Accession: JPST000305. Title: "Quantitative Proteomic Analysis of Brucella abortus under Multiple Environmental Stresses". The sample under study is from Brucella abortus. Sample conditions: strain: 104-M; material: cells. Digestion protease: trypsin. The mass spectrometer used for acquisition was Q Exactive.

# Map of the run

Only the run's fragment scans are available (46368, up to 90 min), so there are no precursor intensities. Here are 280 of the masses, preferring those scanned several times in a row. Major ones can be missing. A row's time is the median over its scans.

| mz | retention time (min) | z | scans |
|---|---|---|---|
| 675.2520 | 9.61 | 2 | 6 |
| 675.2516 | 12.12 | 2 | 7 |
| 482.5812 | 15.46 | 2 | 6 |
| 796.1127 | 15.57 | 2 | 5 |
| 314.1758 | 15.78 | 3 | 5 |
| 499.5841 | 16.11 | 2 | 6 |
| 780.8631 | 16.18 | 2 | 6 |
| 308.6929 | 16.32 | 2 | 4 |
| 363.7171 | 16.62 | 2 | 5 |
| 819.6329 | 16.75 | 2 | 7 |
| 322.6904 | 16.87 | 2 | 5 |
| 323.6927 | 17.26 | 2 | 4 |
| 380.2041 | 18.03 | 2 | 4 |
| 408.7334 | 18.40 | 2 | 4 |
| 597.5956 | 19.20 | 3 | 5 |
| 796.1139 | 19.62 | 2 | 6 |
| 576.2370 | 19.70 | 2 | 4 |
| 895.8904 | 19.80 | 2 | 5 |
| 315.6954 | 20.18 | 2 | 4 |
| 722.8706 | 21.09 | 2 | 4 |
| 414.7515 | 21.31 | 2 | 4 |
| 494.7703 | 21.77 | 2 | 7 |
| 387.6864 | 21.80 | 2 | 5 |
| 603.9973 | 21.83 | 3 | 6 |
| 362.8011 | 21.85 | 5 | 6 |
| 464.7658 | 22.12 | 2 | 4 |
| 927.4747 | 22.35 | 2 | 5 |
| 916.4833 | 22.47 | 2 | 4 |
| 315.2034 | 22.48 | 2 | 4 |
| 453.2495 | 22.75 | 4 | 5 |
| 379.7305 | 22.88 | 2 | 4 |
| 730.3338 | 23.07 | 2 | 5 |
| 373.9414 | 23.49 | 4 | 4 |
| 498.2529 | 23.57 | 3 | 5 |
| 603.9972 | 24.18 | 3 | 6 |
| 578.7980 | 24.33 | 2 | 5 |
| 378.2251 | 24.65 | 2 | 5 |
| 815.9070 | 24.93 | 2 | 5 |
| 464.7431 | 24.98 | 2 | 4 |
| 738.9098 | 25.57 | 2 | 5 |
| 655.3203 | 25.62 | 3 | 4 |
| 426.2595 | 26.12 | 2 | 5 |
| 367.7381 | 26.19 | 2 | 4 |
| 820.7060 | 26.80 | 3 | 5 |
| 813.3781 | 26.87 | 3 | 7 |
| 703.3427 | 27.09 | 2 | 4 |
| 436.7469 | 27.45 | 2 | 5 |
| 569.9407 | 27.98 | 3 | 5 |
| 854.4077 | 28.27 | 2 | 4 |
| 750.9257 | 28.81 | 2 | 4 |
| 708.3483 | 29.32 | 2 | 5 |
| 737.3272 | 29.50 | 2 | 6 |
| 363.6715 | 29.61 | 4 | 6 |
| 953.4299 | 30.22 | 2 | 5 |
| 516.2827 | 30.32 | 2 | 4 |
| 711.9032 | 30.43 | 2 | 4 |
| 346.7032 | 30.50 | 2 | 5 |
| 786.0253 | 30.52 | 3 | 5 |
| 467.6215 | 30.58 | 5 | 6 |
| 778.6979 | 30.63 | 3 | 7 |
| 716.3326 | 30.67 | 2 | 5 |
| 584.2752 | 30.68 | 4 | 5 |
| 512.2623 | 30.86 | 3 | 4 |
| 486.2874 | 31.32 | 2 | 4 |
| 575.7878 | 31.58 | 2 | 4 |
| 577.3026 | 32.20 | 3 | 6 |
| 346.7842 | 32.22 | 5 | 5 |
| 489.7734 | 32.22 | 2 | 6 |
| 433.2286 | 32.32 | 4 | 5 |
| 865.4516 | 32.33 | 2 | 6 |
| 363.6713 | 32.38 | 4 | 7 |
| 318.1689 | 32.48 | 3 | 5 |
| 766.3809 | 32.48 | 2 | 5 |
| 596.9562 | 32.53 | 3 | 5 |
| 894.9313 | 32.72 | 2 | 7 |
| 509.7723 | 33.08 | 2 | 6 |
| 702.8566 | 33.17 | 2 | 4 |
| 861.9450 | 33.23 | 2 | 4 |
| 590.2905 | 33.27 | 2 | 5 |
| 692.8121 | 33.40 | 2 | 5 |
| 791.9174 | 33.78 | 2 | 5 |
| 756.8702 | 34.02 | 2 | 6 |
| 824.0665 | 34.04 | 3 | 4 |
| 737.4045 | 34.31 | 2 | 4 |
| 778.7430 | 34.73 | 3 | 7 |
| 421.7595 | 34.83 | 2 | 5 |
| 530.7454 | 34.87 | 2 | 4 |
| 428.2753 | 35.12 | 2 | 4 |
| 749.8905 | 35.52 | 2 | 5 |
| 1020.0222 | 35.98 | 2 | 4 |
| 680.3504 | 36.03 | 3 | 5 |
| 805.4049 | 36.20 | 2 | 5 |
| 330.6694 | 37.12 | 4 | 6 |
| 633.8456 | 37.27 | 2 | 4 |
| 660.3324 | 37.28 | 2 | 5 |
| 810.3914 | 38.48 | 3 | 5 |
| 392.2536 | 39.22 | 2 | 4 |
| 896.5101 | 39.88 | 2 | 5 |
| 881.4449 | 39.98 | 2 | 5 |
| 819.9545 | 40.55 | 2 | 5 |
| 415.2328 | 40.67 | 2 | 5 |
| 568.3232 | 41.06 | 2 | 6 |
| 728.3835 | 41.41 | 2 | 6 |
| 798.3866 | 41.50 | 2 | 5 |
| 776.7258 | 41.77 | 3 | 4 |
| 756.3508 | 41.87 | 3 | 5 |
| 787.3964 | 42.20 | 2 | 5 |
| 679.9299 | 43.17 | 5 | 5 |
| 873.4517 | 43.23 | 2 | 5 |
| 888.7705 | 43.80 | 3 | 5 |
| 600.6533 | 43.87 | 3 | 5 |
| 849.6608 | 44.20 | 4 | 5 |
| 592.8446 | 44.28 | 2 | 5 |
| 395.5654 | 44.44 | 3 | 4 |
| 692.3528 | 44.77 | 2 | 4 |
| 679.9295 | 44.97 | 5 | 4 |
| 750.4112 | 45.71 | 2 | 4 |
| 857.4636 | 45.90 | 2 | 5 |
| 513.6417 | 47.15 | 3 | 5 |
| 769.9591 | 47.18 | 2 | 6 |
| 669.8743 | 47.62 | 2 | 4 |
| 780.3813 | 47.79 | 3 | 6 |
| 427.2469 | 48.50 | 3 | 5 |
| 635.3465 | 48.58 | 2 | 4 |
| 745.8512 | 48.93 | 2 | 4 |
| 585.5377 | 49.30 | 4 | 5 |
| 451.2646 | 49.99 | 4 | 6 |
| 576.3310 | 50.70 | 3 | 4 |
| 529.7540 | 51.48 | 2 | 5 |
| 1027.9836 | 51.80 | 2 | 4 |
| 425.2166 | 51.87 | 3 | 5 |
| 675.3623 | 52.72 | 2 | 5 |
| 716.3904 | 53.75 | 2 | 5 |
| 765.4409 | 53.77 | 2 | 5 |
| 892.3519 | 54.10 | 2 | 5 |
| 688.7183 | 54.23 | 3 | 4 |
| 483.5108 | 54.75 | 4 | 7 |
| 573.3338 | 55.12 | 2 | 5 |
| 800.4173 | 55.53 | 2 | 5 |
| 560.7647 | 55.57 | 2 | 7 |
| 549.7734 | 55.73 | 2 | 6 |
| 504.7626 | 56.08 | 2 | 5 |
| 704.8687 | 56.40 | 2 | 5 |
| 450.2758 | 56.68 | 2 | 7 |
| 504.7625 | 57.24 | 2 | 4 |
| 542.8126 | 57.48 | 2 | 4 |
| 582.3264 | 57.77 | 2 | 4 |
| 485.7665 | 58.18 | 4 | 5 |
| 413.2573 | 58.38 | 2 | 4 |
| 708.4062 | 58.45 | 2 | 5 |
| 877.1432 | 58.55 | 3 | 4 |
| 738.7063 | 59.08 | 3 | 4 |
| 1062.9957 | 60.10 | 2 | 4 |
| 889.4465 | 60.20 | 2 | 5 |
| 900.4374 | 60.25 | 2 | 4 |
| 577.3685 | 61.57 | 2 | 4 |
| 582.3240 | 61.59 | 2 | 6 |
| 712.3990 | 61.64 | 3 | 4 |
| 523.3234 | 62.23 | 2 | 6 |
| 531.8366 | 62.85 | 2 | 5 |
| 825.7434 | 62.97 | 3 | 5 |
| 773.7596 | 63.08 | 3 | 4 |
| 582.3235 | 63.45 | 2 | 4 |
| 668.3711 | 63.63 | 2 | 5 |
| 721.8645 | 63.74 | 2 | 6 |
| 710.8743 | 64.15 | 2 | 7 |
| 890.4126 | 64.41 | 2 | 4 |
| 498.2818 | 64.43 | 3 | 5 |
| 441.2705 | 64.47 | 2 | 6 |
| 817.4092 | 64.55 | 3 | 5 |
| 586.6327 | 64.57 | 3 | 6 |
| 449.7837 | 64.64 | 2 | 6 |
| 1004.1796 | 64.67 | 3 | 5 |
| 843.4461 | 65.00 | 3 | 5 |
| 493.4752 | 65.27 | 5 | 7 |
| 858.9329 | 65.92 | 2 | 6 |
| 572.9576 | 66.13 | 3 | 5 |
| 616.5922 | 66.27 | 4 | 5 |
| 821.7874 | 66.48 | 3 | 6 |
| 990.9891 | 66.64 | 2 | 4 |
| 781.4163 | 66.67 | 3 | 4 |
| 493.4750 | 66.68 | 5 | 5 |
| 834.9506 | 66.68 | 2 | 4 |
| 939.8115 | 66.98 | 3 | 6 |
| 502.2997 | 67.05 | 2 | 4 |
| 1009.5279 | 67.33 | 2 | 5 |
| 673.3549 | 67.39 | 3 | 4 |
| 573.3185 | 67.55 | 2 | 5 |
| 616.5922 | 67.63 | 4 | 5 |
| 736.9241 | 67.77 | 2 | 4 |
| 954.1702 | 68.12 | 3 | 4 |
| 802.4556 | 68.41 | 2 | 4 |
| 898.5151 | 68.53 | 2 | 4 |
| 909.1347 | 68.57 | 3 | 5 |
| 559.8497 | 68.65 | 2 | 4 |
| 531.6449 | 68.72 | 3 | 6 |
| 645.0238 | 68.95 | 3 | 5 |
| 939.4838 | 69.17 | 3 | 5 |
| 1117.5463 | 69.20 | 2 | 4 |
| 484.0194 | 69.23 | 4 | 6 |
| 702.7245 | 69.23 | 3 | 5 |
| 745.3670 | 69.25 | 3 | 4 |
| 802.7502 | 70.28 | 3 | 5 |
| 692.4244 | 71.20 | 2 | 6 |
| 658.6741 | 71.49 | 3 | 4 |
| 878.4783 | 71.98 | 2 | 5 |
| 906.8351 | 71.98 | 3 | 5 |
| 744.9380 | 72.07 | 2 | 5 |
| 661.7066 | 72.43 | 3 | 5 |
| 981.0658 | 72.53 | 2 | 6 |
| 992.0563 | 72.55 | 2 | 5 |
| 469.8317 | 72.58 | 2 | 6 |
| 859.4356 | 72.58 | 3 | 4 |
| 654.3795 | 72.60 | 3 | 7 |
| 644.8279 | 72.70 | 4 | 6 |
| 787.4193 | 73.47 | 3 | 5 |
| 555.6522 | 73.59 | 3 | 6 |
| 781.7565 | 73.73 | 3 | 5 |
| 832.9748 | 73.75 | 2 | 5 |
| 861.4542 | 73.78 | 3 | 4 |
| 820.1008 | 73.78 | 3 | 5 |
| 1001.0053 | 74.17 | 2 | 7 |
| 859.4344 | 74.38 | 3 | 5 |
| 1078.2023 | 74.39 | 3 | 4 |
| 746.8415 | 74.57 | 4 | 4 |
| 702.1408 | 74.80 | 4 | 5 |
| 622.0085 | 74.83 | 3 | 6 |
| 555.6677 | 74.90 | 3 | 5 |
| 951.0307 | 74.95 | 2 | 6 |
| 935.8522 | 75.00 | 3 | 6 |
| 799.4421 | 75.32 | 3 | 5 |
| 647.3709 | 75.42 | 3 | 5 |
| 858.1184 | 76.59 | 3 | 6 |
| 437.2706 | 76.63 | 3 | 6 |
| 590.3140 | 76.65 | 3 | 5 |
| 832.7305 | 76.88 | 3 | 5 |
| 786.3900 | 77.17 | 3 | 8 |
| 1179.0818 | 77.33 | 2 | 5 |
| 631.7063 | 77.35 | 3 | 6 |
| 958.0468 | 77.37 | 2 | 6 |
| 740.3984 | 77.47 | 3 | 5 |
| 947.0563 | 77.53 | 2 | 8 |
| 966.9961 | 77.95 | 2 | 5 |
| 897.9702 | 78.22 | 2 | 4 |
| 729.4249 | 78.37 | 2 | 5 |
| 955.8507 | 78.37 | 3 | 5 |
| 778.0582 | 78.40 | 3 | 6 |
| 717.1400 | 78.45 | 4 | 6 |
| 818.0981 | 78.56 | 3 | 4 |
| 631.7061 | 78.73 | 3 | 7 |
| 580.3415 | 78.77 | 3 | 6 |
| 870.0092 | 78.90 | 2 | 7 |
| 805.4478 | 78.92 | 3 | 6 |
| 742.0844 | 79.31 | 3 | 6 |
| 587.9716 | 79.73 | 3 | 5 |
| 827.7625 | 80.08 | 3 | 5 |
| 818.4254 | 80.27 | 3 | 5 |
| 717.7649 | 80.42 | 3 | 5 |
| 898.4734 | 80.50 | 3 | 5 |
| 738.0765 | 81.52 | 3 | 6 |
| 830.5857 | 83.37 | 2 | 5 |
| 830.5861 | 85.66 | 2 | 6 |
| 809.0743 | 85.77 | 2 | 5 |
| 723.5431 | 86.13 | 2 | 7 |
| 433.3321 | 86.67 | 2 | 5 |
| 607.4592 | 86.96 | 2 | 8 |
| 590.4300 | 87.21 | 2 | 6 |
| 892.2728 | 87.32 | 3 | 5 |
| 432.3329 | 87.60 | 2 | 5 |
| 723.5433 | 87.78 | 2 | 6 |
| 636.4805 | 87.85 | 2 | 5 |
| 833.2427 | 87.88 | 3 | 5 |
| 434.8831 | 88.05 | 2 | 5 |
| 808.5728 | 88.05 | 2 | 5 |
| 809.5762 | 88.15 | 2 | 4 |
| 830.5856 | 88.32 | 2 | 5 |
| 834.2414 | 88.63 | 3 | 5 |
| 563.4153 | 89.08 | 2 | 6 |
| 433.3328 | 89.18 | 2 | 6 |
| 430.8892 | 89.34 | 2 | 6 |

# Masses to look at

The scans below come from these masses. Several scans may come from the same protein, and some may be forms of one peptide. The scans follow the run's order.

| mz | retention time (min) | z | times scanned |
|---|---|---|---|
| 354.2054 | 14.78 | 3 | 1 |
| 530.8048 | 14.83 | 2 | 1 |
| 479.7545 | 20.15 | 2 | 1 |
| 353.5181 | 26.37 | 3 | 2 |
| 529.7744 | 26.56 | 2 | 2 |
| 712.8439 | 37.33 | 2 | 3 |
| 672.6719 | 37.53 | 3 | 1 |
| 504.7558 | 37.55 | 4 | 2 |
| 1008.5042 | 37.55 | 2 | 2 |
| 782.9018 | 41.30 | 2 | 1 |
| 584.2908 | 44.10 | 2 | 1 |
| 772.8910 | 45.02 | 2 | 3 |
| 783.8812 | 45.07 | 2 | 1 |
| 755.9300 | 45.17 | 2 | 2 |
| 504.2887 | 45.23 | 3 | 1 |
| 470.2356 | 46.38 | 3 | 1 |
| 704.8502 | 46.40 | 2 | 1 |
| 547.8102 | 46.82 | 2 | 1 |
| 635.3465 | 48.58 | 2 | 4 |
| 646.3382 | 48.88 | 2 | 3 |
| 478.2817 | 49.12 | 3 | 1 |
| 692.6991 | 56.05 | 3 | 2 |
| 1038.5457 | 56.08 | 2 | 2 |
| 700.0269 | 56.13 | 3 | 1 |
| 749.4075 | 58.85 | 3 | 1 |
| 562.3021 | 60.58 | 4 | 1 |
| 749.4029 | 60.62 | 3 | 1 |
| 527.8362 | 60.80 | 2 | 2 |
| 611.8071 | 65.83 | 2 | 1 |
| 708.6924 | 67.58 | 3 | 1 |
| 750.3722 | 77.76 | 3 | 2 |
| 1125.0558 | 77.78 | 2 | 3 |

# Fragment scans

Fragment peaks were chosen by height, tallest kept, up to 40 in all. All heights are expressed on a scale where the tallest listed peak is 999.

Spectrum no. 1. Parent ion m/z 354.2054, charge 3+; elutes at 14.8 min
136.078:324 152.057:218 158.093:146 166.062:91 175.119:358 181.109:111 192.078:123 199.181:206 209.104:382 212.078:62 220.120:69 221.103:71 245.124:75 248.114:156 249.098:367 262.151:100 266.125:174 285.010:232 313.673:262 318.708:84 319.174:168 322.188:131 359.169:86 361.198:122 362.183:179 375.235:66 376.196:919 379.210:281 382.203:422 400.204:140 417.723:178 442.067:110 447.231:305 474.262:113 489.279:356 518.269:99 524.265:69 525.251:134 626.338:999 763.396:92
Peptide: LLAHHNSLR
Chance of being right: 0.98
What each peak is:
158.09  y1-NH3
175.12  y1
199.18  a2
313.67  y5++
322.19  int. LAH
375.24  y3
382.20  y6++
417.72  y7++
474.26  y8++
489.28  y4
626.34  y5
763.40  y6

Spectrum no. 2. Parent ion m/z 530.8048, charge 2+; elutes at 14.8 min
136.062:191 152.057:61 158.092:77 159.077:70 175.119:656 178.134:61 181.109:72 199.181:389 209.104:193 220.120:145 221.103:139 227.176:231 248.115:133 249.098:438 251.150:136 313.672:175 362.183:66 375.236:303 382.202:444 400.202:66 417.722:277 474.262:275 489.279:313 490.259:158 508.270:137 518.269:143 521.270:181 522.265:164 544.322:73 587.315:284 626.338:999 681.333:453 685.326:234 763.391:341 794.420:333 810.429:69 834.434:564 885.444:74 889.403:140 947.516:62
Same neutral mass as scan 1, at another charge and at about the same time. The peaks in common include that scan's y3, y4, y5, y5++, y6, y6++, y7++ and y8++.
Peptide: LLAHHNSLR
Chance of being right: 0.99
What each peak is:
158.09  y1-NH3
175.12  y1
181.11  int. AH-CO
199.18  a2
209.10  int. AH
227.18  b2
313.67  y5++
375.24  y3
382.20  y6++
417.72  y7++
474.26  y8++
489.28  y4
626.34  y5
763.39  y6
834.43  y7
947.52  y8

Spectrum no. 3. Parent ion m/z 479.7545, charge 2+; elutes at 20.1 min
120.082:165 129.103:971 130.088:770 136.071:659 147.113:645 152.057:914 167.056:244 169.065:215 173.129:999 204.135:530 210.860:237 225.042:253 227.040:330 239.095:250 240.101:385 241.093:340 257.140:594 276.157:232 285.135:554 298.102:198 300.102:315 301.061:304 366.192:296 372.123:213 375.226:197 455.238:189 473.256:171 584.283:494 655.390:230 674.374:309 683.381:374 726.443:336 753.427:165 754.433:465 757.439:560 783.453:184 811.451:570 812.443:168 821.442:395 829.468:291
Peptide: HFVAEVEK
Chance of being right: 0.99
What each peak is:
120.08  Imm-F
129.10  y1-H2O
130.09  y1-NH3
147.11  y1
257.14  a2
276.16  y2
285.14  b2
366.19  b3-H2O
375.23  y3
455.24  b4
584.28  b5
674.37  y6
821.44  y7

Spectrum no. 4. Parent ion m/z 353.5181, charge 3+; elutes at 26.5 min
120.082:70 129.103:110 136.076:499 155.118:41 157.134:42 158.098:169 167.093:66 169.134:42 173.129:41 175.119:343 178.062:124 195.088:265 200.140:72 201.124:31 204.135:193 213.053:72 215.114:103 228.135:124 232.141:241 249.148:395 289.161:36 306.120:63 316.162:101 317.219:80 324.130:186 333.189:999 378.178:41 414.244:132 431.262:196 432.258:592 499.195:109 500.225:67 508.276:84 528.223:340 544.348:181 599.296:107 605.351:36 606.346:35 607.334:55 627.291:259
Peptide: GHEFGVVTGR
Chance of being right: 0.99
What each peak is:
120.08  Imm-F
167.09  a2
173.13  int. VT-CO
175.12  y1
195.09  b2
201.12  int. VT
215.11  y2-NH3
232.14  y2
306.12  b3-H2O
316.16  y3-NH3
324.13  b3
333.19  y3
414.24  y4-H2O
432.26  y4
500.23  a5
528.22  b5
599.30  a6
627.29  b6

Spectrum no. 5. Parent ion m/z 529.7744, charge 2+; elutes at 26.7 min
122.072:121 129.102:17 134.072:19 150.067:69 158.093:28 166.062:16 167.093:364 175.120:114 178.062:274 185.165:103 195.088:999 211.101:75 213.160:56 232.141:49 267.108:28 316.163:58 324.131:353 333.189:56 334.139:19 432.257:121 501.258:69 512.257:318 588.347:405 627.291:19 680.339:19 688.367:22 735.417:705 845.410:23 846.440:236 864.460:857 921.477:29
The same neutral mass as scan 4, at another charge and at about the same time. Recurring here: scan 4's b2, b3, b6, y1, y2, y3 and y4.
Peptide: GHEFGVVTGR
Chance of being right: 0.99
What each peak is:
158.09  y1-NH3
167.09  a2
175.12  y1
195.09  b2
232.14  y2
267.11  int. HE
316.16  y3-NH3
324.13  b3
333.19  y3
334.14  int. EFG
432.26  y4
501.26  y9++
588.35  y6
627.29  b6
735.42  y7
864.46  y8

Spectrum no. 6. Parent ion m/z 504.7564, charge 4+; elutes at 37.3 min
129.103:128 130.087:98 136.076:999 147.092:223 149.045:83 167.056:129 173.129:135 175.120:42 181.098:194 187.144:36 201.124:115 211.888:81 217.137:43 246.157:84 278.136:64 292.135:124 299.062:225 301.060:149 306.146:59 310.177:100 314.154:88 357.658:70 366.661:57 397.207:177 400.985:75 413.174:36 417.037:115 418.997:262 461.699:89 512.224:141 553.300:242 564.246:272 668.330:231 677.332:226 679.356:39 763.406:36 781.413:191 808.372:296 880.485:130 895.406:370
Peptide: YQGGHNAGHTLVIDGVSYK
Chance of being right: 0.90
What each peak is:
129.10  y1-H2O
130.09  y1-NH3
136.08  Imm-Y
310.18  y2
397.21  y3
461.70  b9++
512.22  b10++
553.30  y5
668.33  y6
763.41  y7-H2O
781.41  y7
880.49  y8

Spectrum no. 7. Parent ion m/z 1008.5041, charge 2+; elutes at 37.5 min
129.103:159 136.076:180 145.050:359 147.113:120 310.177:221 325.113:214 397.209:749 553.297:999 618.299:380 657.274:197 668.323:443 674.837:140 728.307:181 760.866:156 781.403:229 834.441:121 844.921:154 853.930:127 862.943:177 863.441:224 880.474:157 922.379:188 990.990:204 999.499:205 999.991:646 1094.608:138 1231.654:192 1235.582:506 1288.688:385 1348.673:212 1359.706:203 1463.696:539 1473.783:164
The same neutral mass as scan 6, at another charge and at about the same time. The peaks in common include scan 6's y2, y3, y5, y6, y7 and y8.
Peptide: YQGGHNAGHTLVIDGVSYK
Chance of being right: 0.99
What each peak is:
129.10  y1-H2O
136.08  Imm-Y
147.11  y1
310.18  y2
397.21  y3
553.30  y5
618.30  b12++
657.27  b6
668.32  y6
674.84  b13++
728.31  b7
760.87  b15++
781.40  y7
834.44  y16++
844.92  b17-H2O++
853.93  b17++
862.94  y17++
863.44  y8-NH3
880.47  y8
922.38  b9
999.50  precursor-H2O++
999.99  precursor-NH3++
1094.61  y10
1231.65  y11
1235.58  b12
1288.69  y12
1348.67  b13
1359.71  y13
1463.70  b14
1473.78  y14

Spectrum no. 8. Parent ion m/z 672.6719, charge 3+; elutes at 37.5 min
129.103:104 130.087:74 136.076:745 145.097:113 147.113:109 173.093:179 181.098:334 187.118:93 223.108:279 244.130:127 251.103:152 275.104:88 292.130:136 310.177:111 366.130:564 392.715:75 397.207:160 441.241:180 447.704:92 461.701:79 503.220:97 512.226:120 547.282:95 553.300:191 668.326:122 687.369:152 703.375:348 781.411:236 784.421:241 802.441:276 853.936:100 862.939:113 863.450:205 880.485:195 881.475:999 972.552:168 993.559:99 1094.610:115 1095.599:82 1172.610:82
Same neutral mass as scan 7, in a different charge state and at about the same time. The peaks in common include scan 7's y2, y3, y5, y6, y7, y8, y10 and y17++.
Peptide: YQGGHNAGHTLVIDGVSYK
Chance of being right: 0.99
What each peak is:
129.10  y1-H2O
130.09  y1-NH3
136.08  Imm-Y
147.11  y1
275.10  b2-NH3
292.13  b2
310.18  y2
397.21  y3
461.70  b9++
503.22  b10-H2O++
512.23  b10++
553.30  y5
668.33  y6
781.41  y7
853.94  y17-H2O++
862.94  y17++
863.45  y8-NH3
880.49  y8
993.56  y9
1094.61  y10
Probable co-eluting peptide: TAAEGLVGVAASGNK (2+, m/z 672.86): b2 173.09, b3 244.13, y6 547.28, y8 703.38, y9 802.44, y11 972.55

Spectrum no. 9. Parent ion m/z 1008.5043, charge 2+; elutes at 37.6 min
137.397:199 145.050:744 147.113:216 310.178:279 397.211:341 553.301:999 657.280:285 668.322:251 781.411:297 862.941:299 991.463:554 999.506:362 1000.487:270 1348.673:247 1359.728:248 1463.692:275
The same neutral mass as scan 8, at another charge and at about the same time. Shared peaks include scan 8's y1, y2, y3, y5, y6, y7 and y17++.
Peptide: YQGGHNAGHTLVIDGVSYK
Chance of being right: 0.90
What each peak is:
147.11  y1
310.18  y2
397.21  y3
553.30  y5
657.28  b6
668.32  y6
781.41  y7
862.94  y17++
999.51  precursor-H2O++
1348.67  b13
1359.73  y13
1463.69  b14

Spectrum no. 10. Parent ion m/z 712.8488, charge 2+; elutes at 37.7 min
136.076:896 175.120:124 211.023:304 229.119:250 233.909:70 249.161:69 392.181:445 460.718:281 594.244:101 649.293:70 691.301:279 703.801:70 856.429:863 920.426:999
Peptide: IDYLPSSM(ox)GAQAR
Chance of being right: 0.90
What each peak is:
136.08  Imm-Y
175.12  y1
229.12  b2
392.18  b3
460.72  y9++
856.43  y9-CH4SO
920.43  y9

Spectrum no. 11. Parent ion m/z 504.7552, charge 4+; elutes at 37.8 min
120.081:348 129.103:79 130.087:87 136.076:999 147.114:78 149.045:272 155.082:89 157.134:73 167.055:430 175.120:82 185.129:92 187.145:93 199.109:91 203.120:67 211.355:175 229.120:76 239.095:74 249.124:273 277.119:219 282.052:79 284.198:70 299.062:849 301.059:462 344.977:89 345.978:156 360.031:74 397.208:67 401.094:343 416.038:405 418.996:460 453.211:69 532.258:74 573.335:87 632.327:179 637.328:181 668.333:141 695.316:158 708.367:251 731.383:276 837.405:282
The same neutral mass as scan 7, in a different charge state and at about the same time. Recurring here: scan 7's y1, y3 and y6.
Peptide: YQGGHNAGHTLVIDGVSYK
Chance of being right: 0.60
What each peak is:
129.10  y1-H2O
130.09  y1-NH3
136.08  Imm-Y
147.11  y1
199.11  y3++
397.21  y3
668.33  y6

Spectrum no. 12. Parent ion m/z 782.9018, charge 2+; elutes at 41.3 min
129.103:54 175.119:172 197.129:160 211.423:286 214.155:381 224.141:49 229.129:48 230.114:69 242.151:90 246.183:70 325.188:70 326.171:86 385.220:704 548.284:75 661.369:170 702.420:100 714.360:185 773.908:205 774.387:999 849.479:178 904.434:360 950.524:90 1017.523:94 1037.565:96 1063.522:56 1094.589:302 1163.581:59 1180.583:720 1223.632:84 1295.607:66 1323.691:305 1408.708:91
Peptide: RIDYLPSSMGAQAR
Chance of being right: 0.99
What each peak is:
175.12  y1
229.13  y2-NH3
385.22  b3
548.28  b4
661.37  b5
774.39  precursor-NH3++
904.43  y9
1017.52  y10
1063.52  b9
1180.58  y11
1295.61  y12
1408.71  y13
Probable co-eluting peptide: QITQGSTFGSNVVVK (2+, m/z 782.92): b2 242.15, y2 246.18, y7 702.42, y10 1037.57, y11 1094.59, y13 1323.69

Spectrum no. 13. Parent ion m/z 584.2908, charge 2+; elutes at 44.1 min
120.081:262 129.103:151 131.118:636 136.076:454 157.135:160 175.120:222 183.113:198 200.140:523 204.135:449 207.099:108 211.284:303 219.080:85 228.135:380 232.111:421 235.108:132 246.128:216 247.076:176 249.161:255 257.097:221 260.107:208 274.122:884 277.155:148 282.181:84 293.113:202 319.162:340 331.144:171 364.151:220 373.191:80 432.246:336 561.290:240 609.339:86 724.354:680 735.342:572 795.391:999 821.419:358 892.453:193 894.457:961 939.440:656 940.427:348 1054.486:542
Peptide: IC(cam)VAYELDGK
Chance of being right: 0.99
What each peak is:
129.10  y1-H2O
136.08  Imm-Y
204.14  y2
232.11  int. C(cam)V-CO
235.11  int. AY
246.13  a2
260.11  int. C(cam)V
274.12  b2
293.11  int. YE
319.16  y3
331.14  int. C(cam)VA
364.15  int. AYE
373.19  b3
432.25  y4
561.29  y5
724.35  y6
795.39  y7
894.46  y8
1054.49  y9

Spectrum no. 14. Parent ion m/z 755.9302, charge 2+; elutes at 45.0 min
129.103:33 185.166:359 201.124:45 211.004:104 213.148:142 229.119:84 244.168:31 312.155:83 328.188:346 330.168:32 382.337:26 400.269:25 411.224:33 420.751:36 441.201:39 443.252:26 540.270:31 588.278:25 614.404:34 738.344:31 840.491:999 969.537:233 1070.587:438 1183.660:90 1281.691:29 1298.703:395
Peptide: VIDLTEPETLRPK
Chance of being right: 0.99
What each peak is:
129.10  y1-H2O
185.17  a2
201.12  int. ID-CO
229.12  int. ID
244.17  y2
312.16  int. DLT-H2O
328.19  b3
330.17  int. DLT
400.27  y3
420.75  y7++
443.25  int. IDLT
614.40  y5
840.49  y7
969.54  y8
1070.59  y9
1183.66  y10
1281.69  y11-NH3
1298.70  y11

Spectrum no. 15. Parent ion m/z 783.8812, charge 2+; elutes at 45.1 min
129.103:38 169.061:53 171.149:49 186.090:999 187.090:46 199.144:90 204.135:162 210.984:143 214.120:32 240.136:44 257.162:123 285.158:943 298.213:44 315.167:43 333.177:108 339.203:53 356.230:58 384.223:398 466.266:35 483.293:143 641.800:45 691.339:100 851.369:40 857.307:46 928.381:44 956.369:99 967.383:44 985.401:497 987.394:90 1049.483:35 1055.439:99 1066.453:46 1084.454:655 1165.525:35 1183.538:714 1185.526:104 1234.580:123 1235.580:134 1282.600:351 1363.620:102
Peptide: ANVVVVGSQWGDEGK + a sodium ion in place of a proton (+21.982 Da) (site open)
Chance of being right: 0.90
What each peak is:
129.10  y1-H2O
169.06  b2-NH3
171.15  int. VV-CO
186.09  b2
199.14  int. VV
204.14  y2
214.12  int. NV
257.16  a3
285.16  b3
298.21  int. VVV
315.17  y3-H2O
333.18  y3
356.23  a4
384.22  b4
466.27  b5-NH3
483.29  b5
641.80  y12++
691.34  y13++
928.38  y8
967.38  y9-H2O
985.40  y9
1066.45  y10-H2O
1084.45  y10
1165.53  y11-H2O
1183.54  y11
1234.58  b12
1235.58  b12 M+1
1282.60  y12
1363.62  b13

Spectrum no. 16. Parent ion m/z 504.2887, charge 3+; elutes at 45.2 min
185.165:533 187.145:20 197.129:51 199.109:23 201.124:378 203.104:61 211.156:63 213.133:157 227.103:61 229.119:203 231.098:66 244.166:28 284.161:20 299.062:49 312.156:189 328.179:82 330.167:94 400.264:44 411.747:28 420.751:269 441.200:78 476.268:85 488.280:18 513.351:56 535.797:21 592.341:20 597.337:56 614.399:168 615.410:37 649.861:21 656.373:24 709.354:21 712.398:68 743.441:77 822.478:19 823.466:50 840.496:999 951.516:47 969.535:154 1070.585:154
Same neutral mass as scan 14, in a different charge state and at about the same time. The peaks in common include scan 14's y2, y3, y5, y7, y7++, y8 and y9.
Peptide: VIDLTEPETLRPK
Chance of being right: 0.99
What each peak is:
185.17  a2
199.11  int. EP-CO
201.12  int. ID-CO
203.10  int. TE-CO
227.10  int. EP
229.12  int. ID
231.10  int. TE
244.17  y2
312.16  int. DLT-H2O
330.17  int. DLT
400.26  y3
411.75  y7-H2O++
420.75  y7++
476.27  y8-H2O++
513.35  y4
535.80  y9++
592.34  y10++
597.34  int. PETLR
614.40  y5
743.44  y6
822.48  y7-H2O
823.47  y7-NH3
840.50  y7
969.54  y8
1070.59  y9

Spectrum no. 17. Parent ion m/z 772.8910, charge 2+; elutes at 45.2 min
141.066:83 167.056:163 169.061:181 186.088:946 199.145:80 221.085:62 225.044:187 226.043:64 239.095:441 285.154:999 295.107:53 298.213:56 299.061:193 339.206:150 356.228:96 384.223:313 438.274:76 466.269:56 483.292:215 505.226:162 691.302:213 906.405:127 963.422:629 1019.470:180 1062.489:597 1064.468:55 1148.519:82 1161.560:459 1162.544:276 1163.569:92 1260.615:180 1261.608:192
Compared with scan 15, this peptide measures about 21.98 Da lighter. Recurring here: scan 15's b2, b3, b4 and b5. Shifted by that mass: that scan's y8 to 906.41, y9 to 963.42, y10 to 1062.49, y11 to 1161.56, y12 to 1260.62.
Peptide: ANVVVVGSQWGDEGK
Chance of being right: 0.99
What each peak is:
169.06  b2-NH3
186.09  b2
199.15  int. VV
285.15  b3
298.21  int. VVV
356.23  a4
384.22  b4
466.27  b5-NH3
483.29  b5
505.23  y5
691.30  y6
906.41  y8
963.42  y9
1062.49  y10
1161.56  y11
1260.62  y12
1261.61  y12 M+1

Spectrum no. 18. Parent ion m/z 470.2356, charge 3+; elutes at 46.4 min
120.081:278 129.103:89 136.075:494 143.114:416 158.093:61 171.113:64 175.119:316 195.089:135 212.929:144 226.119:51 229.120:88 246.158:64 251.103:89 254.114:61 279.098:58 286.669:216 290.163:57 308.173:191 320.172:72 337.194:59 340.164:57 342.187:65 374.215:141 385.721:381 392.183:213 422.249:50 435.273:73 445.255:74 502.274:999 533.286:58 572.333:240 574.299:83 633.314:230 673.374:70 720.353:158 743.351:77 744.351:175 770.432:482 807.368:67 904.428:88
Relative to scan 10, this peptide measures about 16.00 Da lighter. The peaks in common include that scan's b2, b3 and y1. Moved by the same mass: scan 10's y9 to 904.43.
Peptide: IDYLPSSMGAQAR
Chance of being right: 0.99
What each peak is:
136.08  Imm-Y
158.09  y1-NH3
175.12  y1
229.12  b2
246.16  y2
251.10  int. DY-CO
279.10  int. DY
374.22  y3
392.18  b3
445.26  y4
502.27  y5
633.31  y6
720.35  y7
807.37  y8
904.43  y9

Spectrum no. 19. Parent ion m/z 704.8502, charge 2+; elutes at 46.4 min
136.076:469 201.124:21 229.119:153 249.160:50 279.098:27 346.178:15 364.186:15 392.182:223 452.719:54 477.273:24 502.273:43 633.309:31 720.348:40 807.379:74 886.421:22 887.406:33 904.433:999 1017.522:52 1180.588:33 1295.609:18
The same neutral mass as scan 18, in a different charge state and at about the same time. Shared peaks include that scan's b2, b3, y5, y6, y7, y8 and y9.
Peptide: IDYLPSSMGAQAR
Chance of being right: 0.99
What each peak is:
136.08  Imm-Y
201.12  a2
229.12  b2
279.10  int. DY
364.19  a3
392.18  b3
452.72  y9++
502.27  y5
633.31  y6
720.35  y7
807.38  y8
886.42  y9-H2O
887.41  y9-NH3
904.43  y9
1017.52  y10
1180.59  y11
1295.61  y12

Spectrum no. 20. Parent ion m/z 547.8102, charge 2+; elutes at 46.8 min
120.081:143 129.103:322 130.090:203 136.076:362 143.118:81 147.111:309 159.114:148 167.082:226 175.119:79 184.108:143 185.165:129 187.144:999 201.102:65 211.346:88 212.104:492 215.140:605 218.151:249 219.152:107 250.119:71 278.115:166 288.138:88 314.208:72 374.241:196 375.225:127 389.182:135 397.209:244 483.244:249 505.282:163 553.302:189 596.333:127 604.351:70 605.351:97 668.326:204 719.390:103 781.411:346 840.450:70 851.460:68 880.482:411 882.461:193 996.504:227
Relative to scan 7, the neutral mass is about 921.39 Da lighter. Recurring here: scan 7's y1, y3, y5, y6, y7 and y8.
Peptide: TLVIDGVSYK
Chance of being right: 0.99
What each peak is:
129.10  y1-H2O
136.08  Imm-Y
147.11  y1
187.14  a2
215.14  b2
314.21  b3
397.21  y3
553.30  y5
668.33  y6
781.41  y7
880.48  y8

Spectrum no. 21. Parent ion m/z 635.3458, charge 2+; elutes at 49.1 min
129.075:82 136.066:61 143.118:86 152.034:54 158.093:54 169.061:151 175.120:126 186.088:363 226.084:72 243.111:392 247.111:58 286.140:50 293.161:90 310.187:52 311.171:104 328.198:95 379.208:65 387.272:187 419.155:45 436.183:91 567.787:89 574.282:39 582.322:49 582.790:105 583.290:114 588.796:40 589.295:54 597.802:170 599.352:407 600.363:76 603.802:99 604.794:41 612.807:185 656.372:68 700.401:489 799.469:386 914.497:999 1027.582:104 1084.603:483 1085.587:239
Peptide: GQGIDVTPDVLR
Chance of being right: 0.99
What each peak is:
158.09  a2
169.06  b2-NH3
175.12  y1
186.09  b2
226.08  b3-NH3
243.11  b3
286.14  int. GID
387.27  y3
582.32  y5-NH3
599.35  y5
700.40  y6
799.47  y7
914.50  y8
1027.58  y9
1084.60  y10

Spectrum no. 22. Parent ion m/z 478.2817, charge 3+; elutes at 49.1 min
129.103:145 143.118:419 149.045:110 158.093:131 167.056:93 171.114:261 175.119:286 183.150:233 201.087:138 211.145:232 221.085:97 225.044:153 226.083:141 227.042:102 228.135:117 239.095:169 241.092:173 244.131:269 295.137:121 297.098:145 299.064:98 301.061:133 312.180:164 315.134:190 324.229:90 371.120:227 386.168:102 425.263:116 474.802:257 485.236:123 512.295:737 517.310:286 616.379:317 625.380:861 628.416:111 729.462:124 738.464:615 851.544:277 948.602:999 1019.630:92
Peptide: VAENAPLILSIHR
Chance of being right: 0.99
What each peak is:
143.12  a2
158.09  y1-NH3
171.11  b2
175.12  y1
183.15  int. PL-CO
201.09  int. AE
211.15  int. PL
312.18  y2
324.23  int. PLI
386.17  int. AENA
425.26  y3
474.80  y8++
485.24  b5
512.30  y4
625.38  y5
738.46  y6
851.54  y7
948.60  y8
1019.63  y9

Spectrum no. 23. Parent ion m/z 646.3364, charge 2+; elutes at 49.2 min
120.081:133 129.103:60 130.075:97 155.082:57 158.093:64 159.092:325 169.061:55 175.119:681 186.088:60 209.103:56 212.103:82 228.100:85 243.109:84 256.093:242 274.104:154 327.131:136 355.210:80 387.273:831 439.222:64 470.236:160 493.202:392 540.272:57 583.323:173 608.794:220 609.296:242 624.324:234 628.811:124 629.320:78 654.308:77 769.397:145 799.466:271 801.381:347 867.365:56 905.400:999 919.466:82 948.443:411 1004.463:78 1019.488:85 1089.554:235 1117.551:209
Compared with scan 21, this peptide measures about 21.98 Da heavier. Shared peaks include scan 21's b2, b3, y1, y3 and y7.
Peptide: GQGIDVTPDVLR + a sodium ion in place of a proton (+21.982 Da) (site open)
Chance of being right: 0.90
What each peak is:
158.09  a2
169.06  b2-NH3
175.12  y1
186.09  b2
243.11  b3
387.27  y3
493.20  b5
799.47  y7
905.40  b9
1004.46  b10
1089.55  y10-NH3
1117.55  b11

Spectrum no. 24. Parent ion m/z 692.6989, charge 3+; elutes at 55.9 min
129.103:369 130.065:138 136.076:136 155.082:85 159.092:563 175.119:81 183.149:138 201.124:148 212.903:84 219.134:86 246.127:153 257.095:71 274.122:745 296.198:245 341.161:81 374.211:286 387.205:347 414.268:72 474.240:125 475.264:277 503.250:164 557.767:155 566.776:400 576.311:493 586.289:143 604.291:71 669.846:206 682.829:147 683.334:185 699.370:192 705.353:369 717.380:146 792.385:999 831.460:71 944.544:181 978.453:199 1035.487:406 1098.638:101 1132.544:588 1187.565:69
Peptide: VKPIYETLPGWSETTAGAR
Chance of being right: 0.99
What each peak is:
136.08  Imm-Y
155.08  int. PG
159.09  Imm-W
175.12  y1
341.16  int. PGW
374.21  y4
475.26  y5
503.25  int. PIYE
557.77  y11-H2O++
566.78  y11++
576.31  y6
705.35  y7
717.38  int. PIYETL
792.39  y8
831.46  b7
944.54  b8
1035.49  y10
1132.54  y11

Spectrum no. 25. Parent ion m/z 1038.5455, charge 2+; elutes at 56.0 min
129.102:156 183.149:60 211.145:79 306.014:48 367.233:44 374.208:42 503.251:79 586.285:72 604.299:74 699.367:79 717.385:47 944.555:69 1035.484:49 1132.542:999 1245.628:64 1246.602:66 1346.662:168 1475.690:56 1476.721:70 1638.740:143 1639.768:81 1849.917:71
The same neutral mass as scan 24, at another charge and at about the same time. Recurring here: scan 24's b8, y4, y10 and y11.
Peptide: VKPIYETLPGWSETTAGAR
Chance of being right: 0.90
What each peak is:
211.15  b2-NH3
374.21  y4
503.25  int. PIYE
604.30  int. PIYET
717.39  int. PIYETL
944.56  b8
1035.48  y10
1132.54  y11
1245.63  y12
1346.66  y13
1475.69  y14

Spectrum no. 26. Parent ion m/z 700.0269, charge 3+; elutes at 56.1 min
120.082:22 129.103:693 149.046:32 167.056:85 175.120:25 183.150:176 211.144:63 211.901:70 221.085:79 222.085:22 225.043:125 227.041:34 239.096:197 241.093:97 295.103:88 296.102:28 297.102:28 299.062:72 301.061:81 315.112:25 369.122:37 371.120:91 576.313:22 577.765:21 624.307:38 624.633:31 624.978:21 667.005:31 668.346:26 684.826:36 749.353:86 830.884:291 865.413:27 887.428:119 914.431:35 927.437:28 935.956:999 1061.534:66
Peptide: VKPIYETLPGWSETTAGAR with a sodium ion in place of a proton (+21.982 Da) (unlocalised)
Chance of being right: 0.40
What each peak is:
175.12  y1
211.14  b2-NH3
576.31  y6
577.77  y11++
624.31  y17+++
667.01  y18+++
684.83  y13++
749.35  y14++
830.88  y15++
887.43  y16++
927.44  y17-NH3++
935.96  y17++

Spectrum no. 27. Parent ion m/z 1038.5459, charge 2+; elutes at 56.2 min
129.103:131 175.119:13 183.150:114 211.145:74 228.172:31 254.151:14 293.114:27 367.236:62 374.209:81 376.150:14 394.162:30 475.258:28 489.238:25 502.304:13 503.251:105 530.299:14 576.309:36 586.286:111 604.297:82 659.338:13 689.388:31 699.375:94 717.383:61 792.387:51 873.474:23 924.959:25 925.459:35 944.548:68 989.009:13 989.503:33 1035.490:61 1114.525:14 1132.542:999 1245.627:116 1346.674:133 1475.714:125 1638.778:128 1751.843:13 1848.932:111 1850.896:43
Same precursor as scan 25 and at about the same time. The peaks in common include scan 25's b8, y10, y11, y12, y13 and y14.
Peptide: VKPIYETLPGWSETTAGAR
Chance of being right: 0.99
What each peak is:
175.12  y1
211.15  b2-NH3
228.17  b2
293.11  int. YE
374.21  int. PIY
376.15  int. YET-H2O
394.16  int. YET
475.26  y5
502.30  int. KPIY
503.25  int. PIYE
576.31  y6
604.30  int. PIYET
717.38  int. PIYETL
792.39  y8
924.96  y17++
925.46  y17++ M+1
944.55  b8
989.01  y18++
1035.49  y10
1114.53  y11-H2O
1132.54  y11
1245.63  y12
1346.67  y13
1475.71  y14
1638.78  y15
1751.84  y16
1848.93  y17

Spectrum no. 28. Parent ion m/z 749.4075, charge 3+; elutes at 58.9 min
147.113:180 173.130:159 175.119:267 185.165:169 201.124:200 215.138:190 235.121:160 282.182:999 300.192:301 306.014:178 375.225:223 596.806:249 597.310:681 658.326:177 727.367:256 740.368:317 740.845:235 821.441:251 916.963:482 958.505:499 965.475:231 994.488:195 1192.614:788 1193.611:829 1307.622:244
Peptide: LSVIGNGVVVDPHHFVAEVEK isolated at M+1
Chance of being right: 0.90
What each peak is:
147.11  y1
173.13  a2
201.12  b2
235.12  int. PH
282.18  b3-H2O
300.19  b3
375.23  y3
596.81  y10++
597.31  y10++ M+1
821.44  y7
916.96  y17++
958.51  y8
1192.61  y10
1193.61  y10 M+1
1307.62  y11

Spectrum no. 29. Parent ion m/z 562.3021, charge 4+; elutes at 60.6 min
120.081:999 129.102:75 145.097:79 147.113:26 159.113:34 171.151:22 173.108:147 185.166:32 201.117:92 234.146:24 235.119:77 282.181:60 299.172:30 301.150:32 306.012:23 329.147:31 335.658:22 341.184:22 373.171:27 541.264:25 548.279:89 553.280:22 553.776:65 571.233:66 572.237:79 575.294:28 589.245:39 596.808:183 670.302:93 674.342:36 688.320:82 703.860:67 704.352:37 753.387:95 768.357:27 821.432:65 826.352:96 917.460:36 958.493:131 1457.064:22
Peptide: LSVIGN(deam)GVVVDPHHFVAEVEK
Chance of being right: 0.90
What each peak is:
120.08  Imm-F
129.10  y1-H2O
147.11  y1
235.12  int. PH
282.18  b3-H2O
548.28  y9++
575.29  y5
596.81  y10++
703.86  y12++
753.39  y13++
821.43  y7
917.46  y17++
958.49  y8

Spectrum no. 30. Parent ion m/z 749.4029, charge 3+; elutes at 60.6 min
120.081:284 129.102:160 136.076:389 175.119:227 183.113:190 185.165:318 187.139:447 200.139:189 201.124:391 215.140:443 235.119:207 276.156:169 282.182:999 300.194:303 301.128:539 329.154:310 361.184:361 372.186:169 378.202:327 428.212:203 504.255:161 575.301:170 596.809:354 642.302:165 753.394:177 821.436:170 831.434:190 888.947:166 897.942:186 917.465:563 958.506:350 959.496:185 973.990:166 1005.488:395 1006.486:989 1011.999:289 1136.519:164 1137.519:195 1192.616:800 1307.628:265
The same neutral mass as scan 29, at another charge and at about the same time. Recurring here: scan 29's y5, y7, y8, y10++, y13++ and y17++.
Peptide: LSVIGN(deam)GVVVDPHHFVAEVEK
Chance of being right: 0.98
What each peak is:
120.08  Imm-F
129.10  y1-H2O
183.11  b2-H2O
201.12  b2
235.12  int. PH
276.16  y2
282.18  b3-H2O
300.19  b3
575.30  y5
596.81  y10++
753.39  y13++
821.44  y7
831.43  y15++
888.95  y16++
917.47  y17++
958.51  y8
973.99  y18++
1192.62  y10
1307.63  y11

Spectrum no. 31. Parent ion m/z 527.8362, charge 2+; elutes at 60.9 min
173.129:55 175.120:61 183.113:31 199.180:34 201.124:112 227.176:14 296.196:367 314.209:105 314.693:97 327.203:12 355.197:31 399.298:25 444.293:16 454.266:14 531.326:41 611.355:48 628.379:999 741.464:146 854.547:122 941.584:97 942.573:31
Peptide: LSLLPSGLVR
Chance of being right: 0.99
What each peak is:
173.13  a2
175.12  y1
183.11  b2-H2O
199.18  int. LL-CO
201.12  b2
227.18  int. LL
296.20  b3-H2O
314.21  b3
314.69  y6++
355.20  int. LPSG
444.29  y4
454.27  int. PSGLV
531.33  y5
611.36  y6-NH3
628.38  y6
741.46  y7
854.55  y8
941.58  y9

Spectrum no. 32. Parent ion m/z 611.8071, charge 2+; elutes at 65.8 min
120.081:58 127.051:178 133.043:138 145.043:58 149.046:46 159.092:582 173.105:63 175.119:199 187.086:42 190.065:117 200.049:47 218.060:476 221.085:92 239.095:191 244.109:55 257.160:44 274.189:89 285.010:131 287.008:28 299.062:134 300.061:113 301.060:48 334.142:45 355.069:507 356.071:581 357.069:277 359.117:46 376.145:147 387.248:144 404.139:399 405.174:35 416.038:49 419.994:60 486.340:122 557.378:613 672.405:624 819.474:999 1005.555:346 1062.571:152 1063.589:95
Peptide: C(cam)GWFDAVIVR
Chance of being right: 0.99
What each peak is:
120.08  Imm-F
133.04  a1
159.09  Imm-W
175.12  y1
190.07  a2
200.05  b2-H2O
218.06  b2
244.11  int. GW
257.16  y2-NH3
274.19  y2
334.14  int. FDA
376.15  a3
404.14  b3
486.34  y4
557.38  y5
672.41  y6
819.47  y7
1005.56  y8
1062.57  y9

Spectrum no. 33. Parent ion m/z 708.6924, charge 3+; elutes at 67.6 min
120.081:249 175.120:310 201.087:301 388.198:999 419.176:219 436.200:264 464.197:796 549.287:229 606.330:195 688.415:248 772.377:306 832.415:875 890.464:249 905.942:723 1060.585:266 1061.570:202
Peptide: no reliable match

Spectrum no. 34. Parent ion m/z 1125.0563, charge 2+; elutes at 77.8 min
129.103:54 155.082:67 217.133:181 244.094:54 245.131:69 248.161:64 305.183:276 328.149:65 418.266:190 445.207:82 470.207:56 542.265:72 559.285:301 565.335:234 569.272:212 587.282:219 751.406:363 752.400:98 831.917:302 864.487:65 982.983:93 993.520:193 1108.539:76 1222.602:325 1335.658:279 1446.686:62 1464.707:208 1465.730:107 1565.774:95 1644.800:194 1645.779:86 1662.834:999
Peptide: VGEGPFPTELNDEIGEFLGTK
Chance of being right: 0.99
What each peak is:
129.10  a2
155.08  int. GP
217.13  int. PF-CO
244.09  int. GEG
245.13  int. PF
248.16  y2
305.18  y3
328.15  int. PTE
418.27  y4
559.29  a6
565.34  y5
569.27  b6-H2O
587.28  b6
751.41  y7
831.92  y15++
864.49  y8
993.52  y9
1108.54  y10
1222.60  y11
1335.66  y12
1464.71  y13
1565.77  y14
1644.80  y15-H2O
1645.78  y15-NH3
1662.83  y15

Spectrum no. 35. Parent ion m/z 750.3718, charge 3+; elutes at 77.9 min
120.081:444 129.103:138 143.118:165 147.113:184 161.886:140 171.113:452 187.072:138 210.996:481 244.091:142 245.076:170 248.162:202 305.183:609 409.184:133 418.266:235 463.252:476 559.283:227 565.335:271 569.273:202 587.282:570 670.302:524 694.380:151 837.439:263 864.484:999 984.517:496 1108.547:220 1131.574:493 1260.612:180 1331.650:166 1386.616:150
The same neutral mass as scan 34, at another charge and at about the same time. Shared peaks include that scan's b6, y2, y3, y4, y5, y8 and y10.
Peptide: VGEGPFPTELNDEIGEFLGTK
Chance of being right: 0.90
What each peak is:
120.08  Imm-F
129.10  a2
143.12  int. IG-CO
147.11  y1
171.11  int. IG
187.07  int. GE
244.09  int. GEG
245.08  int. DE
248.16  y2
305.18  y3
418.27  y4
565.34  y5
569.27  b6-H2O
587.28  b6
670.30  int. PTELND
694.38  y6
864.48  y8
1108.55  y10

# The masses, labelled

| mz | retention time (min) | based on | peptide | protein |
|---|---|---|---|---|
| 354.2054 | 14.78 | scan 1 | LLAHHNSLR | purA |
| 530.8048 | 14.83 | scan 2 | LLAHHNSLR | purA |
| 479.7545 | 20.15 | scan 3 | HFVAEVEK | purA |
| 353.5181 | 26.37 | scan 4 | GHEFGVVTGR | purA |
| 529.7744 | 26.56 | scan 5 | GHEFGVVTGR | purA |
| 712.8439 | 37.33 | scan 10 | IDYLPSSM(ox)GAQAR | purA |
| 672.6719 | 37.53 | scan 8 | YQGGHNAGHTLVIDGVSYK | purA |
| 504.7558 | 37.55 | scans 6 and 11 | YQGGHNAGHTLVIDGVSYK | purA |
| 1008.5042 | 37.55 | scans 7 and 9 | YQGGHNAGHTLVIDGVSYK | purA |
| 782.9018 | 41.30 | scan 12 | RIDYLPSSMGAQAR | purA |
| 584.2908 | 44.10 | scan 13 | IC(cam)VAYELDGK | purA |
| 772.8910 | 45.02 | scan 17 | ANVVVVGSQWGDEGK | purA |
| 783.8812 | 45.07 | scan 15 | ANVVVVGSQWGDEGK with a sodium ion in place of a proton (+21.982 Da); the site is not settled | purA |
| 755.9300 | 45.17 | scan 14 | VIDLTEPETLRPK | purA |
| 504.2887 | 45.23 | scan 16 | VIDLTEPETLRPK | purA |
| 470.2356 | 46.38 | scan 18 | IDYLPSSMGAQAR | purA |
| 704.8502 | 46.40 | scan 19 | IDYLPSSMGAQAR | purA |
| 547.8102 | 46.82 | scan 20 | TLVIDGVSYK | purA |
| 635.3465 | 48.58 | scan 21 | GQGIDVTPDVLR | purA |
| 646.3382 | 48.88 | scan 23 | GQGIDVTPDVLR with a sodium ion in place of a proton (+21.982 Da) (unlocalised) | purA |
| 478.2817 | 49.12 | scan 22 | VAENAPLILSIHR | purA |
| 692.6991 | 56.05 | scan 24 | VKPIYETLPGWSETTAGAR | purA |
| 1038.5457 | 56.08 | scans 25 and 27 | VKPIYETLPGWSETTAGAR | purA |
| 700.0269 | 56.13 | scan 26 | VKPIYETLPGWSETTAGAR with a sodium ion in place of a proton (+21.982 Da) (unlocalised) (only a guess) | purA, if the peptide is right |
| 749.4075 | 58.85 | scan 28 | LSVIGNGVVVDPHHFVAEVEK isolated at M+1 | purA |
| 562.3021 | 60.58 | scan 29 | LSVIGN(deam)GVVVDPHHFVAEVEK | purA |
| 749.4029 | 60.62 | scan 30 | LSVIGN(deam)GVVVDPHHFVAEVEK | purA |
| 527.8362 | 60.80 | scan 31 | LSLLPSGLVR | purA |
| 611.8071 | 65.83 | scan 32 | C(cam)GWFDAVIVR | purA |
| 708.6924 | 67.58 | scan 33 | unknown | - |
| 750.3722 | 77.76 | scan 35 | VGEGPFPTELNDEIGEFLGTK | purA |
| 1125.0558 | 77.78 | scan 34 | VGEGPFPTELNDEIGEFLGTK | purA |

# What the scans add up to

- Scans 1, 2, 3, 4, 5, 6, 7, 8, 9, 10, 12, 13, 14, 15, 16, 17, 18, 19, 20, 21, 22, 23, 24, 25, 27, 28, 29, 30, 31, 32, 34 and 35: 17 peptides of Adenylosuccinate synthetase (purA, P0C115). These scans cover residues 2-16, 33-61, 64-84, 87-111, 148-160, 164-172, 272-302, 306-315 and 342-384 of its 429 residues. Scans 11 and 26 may belong here too.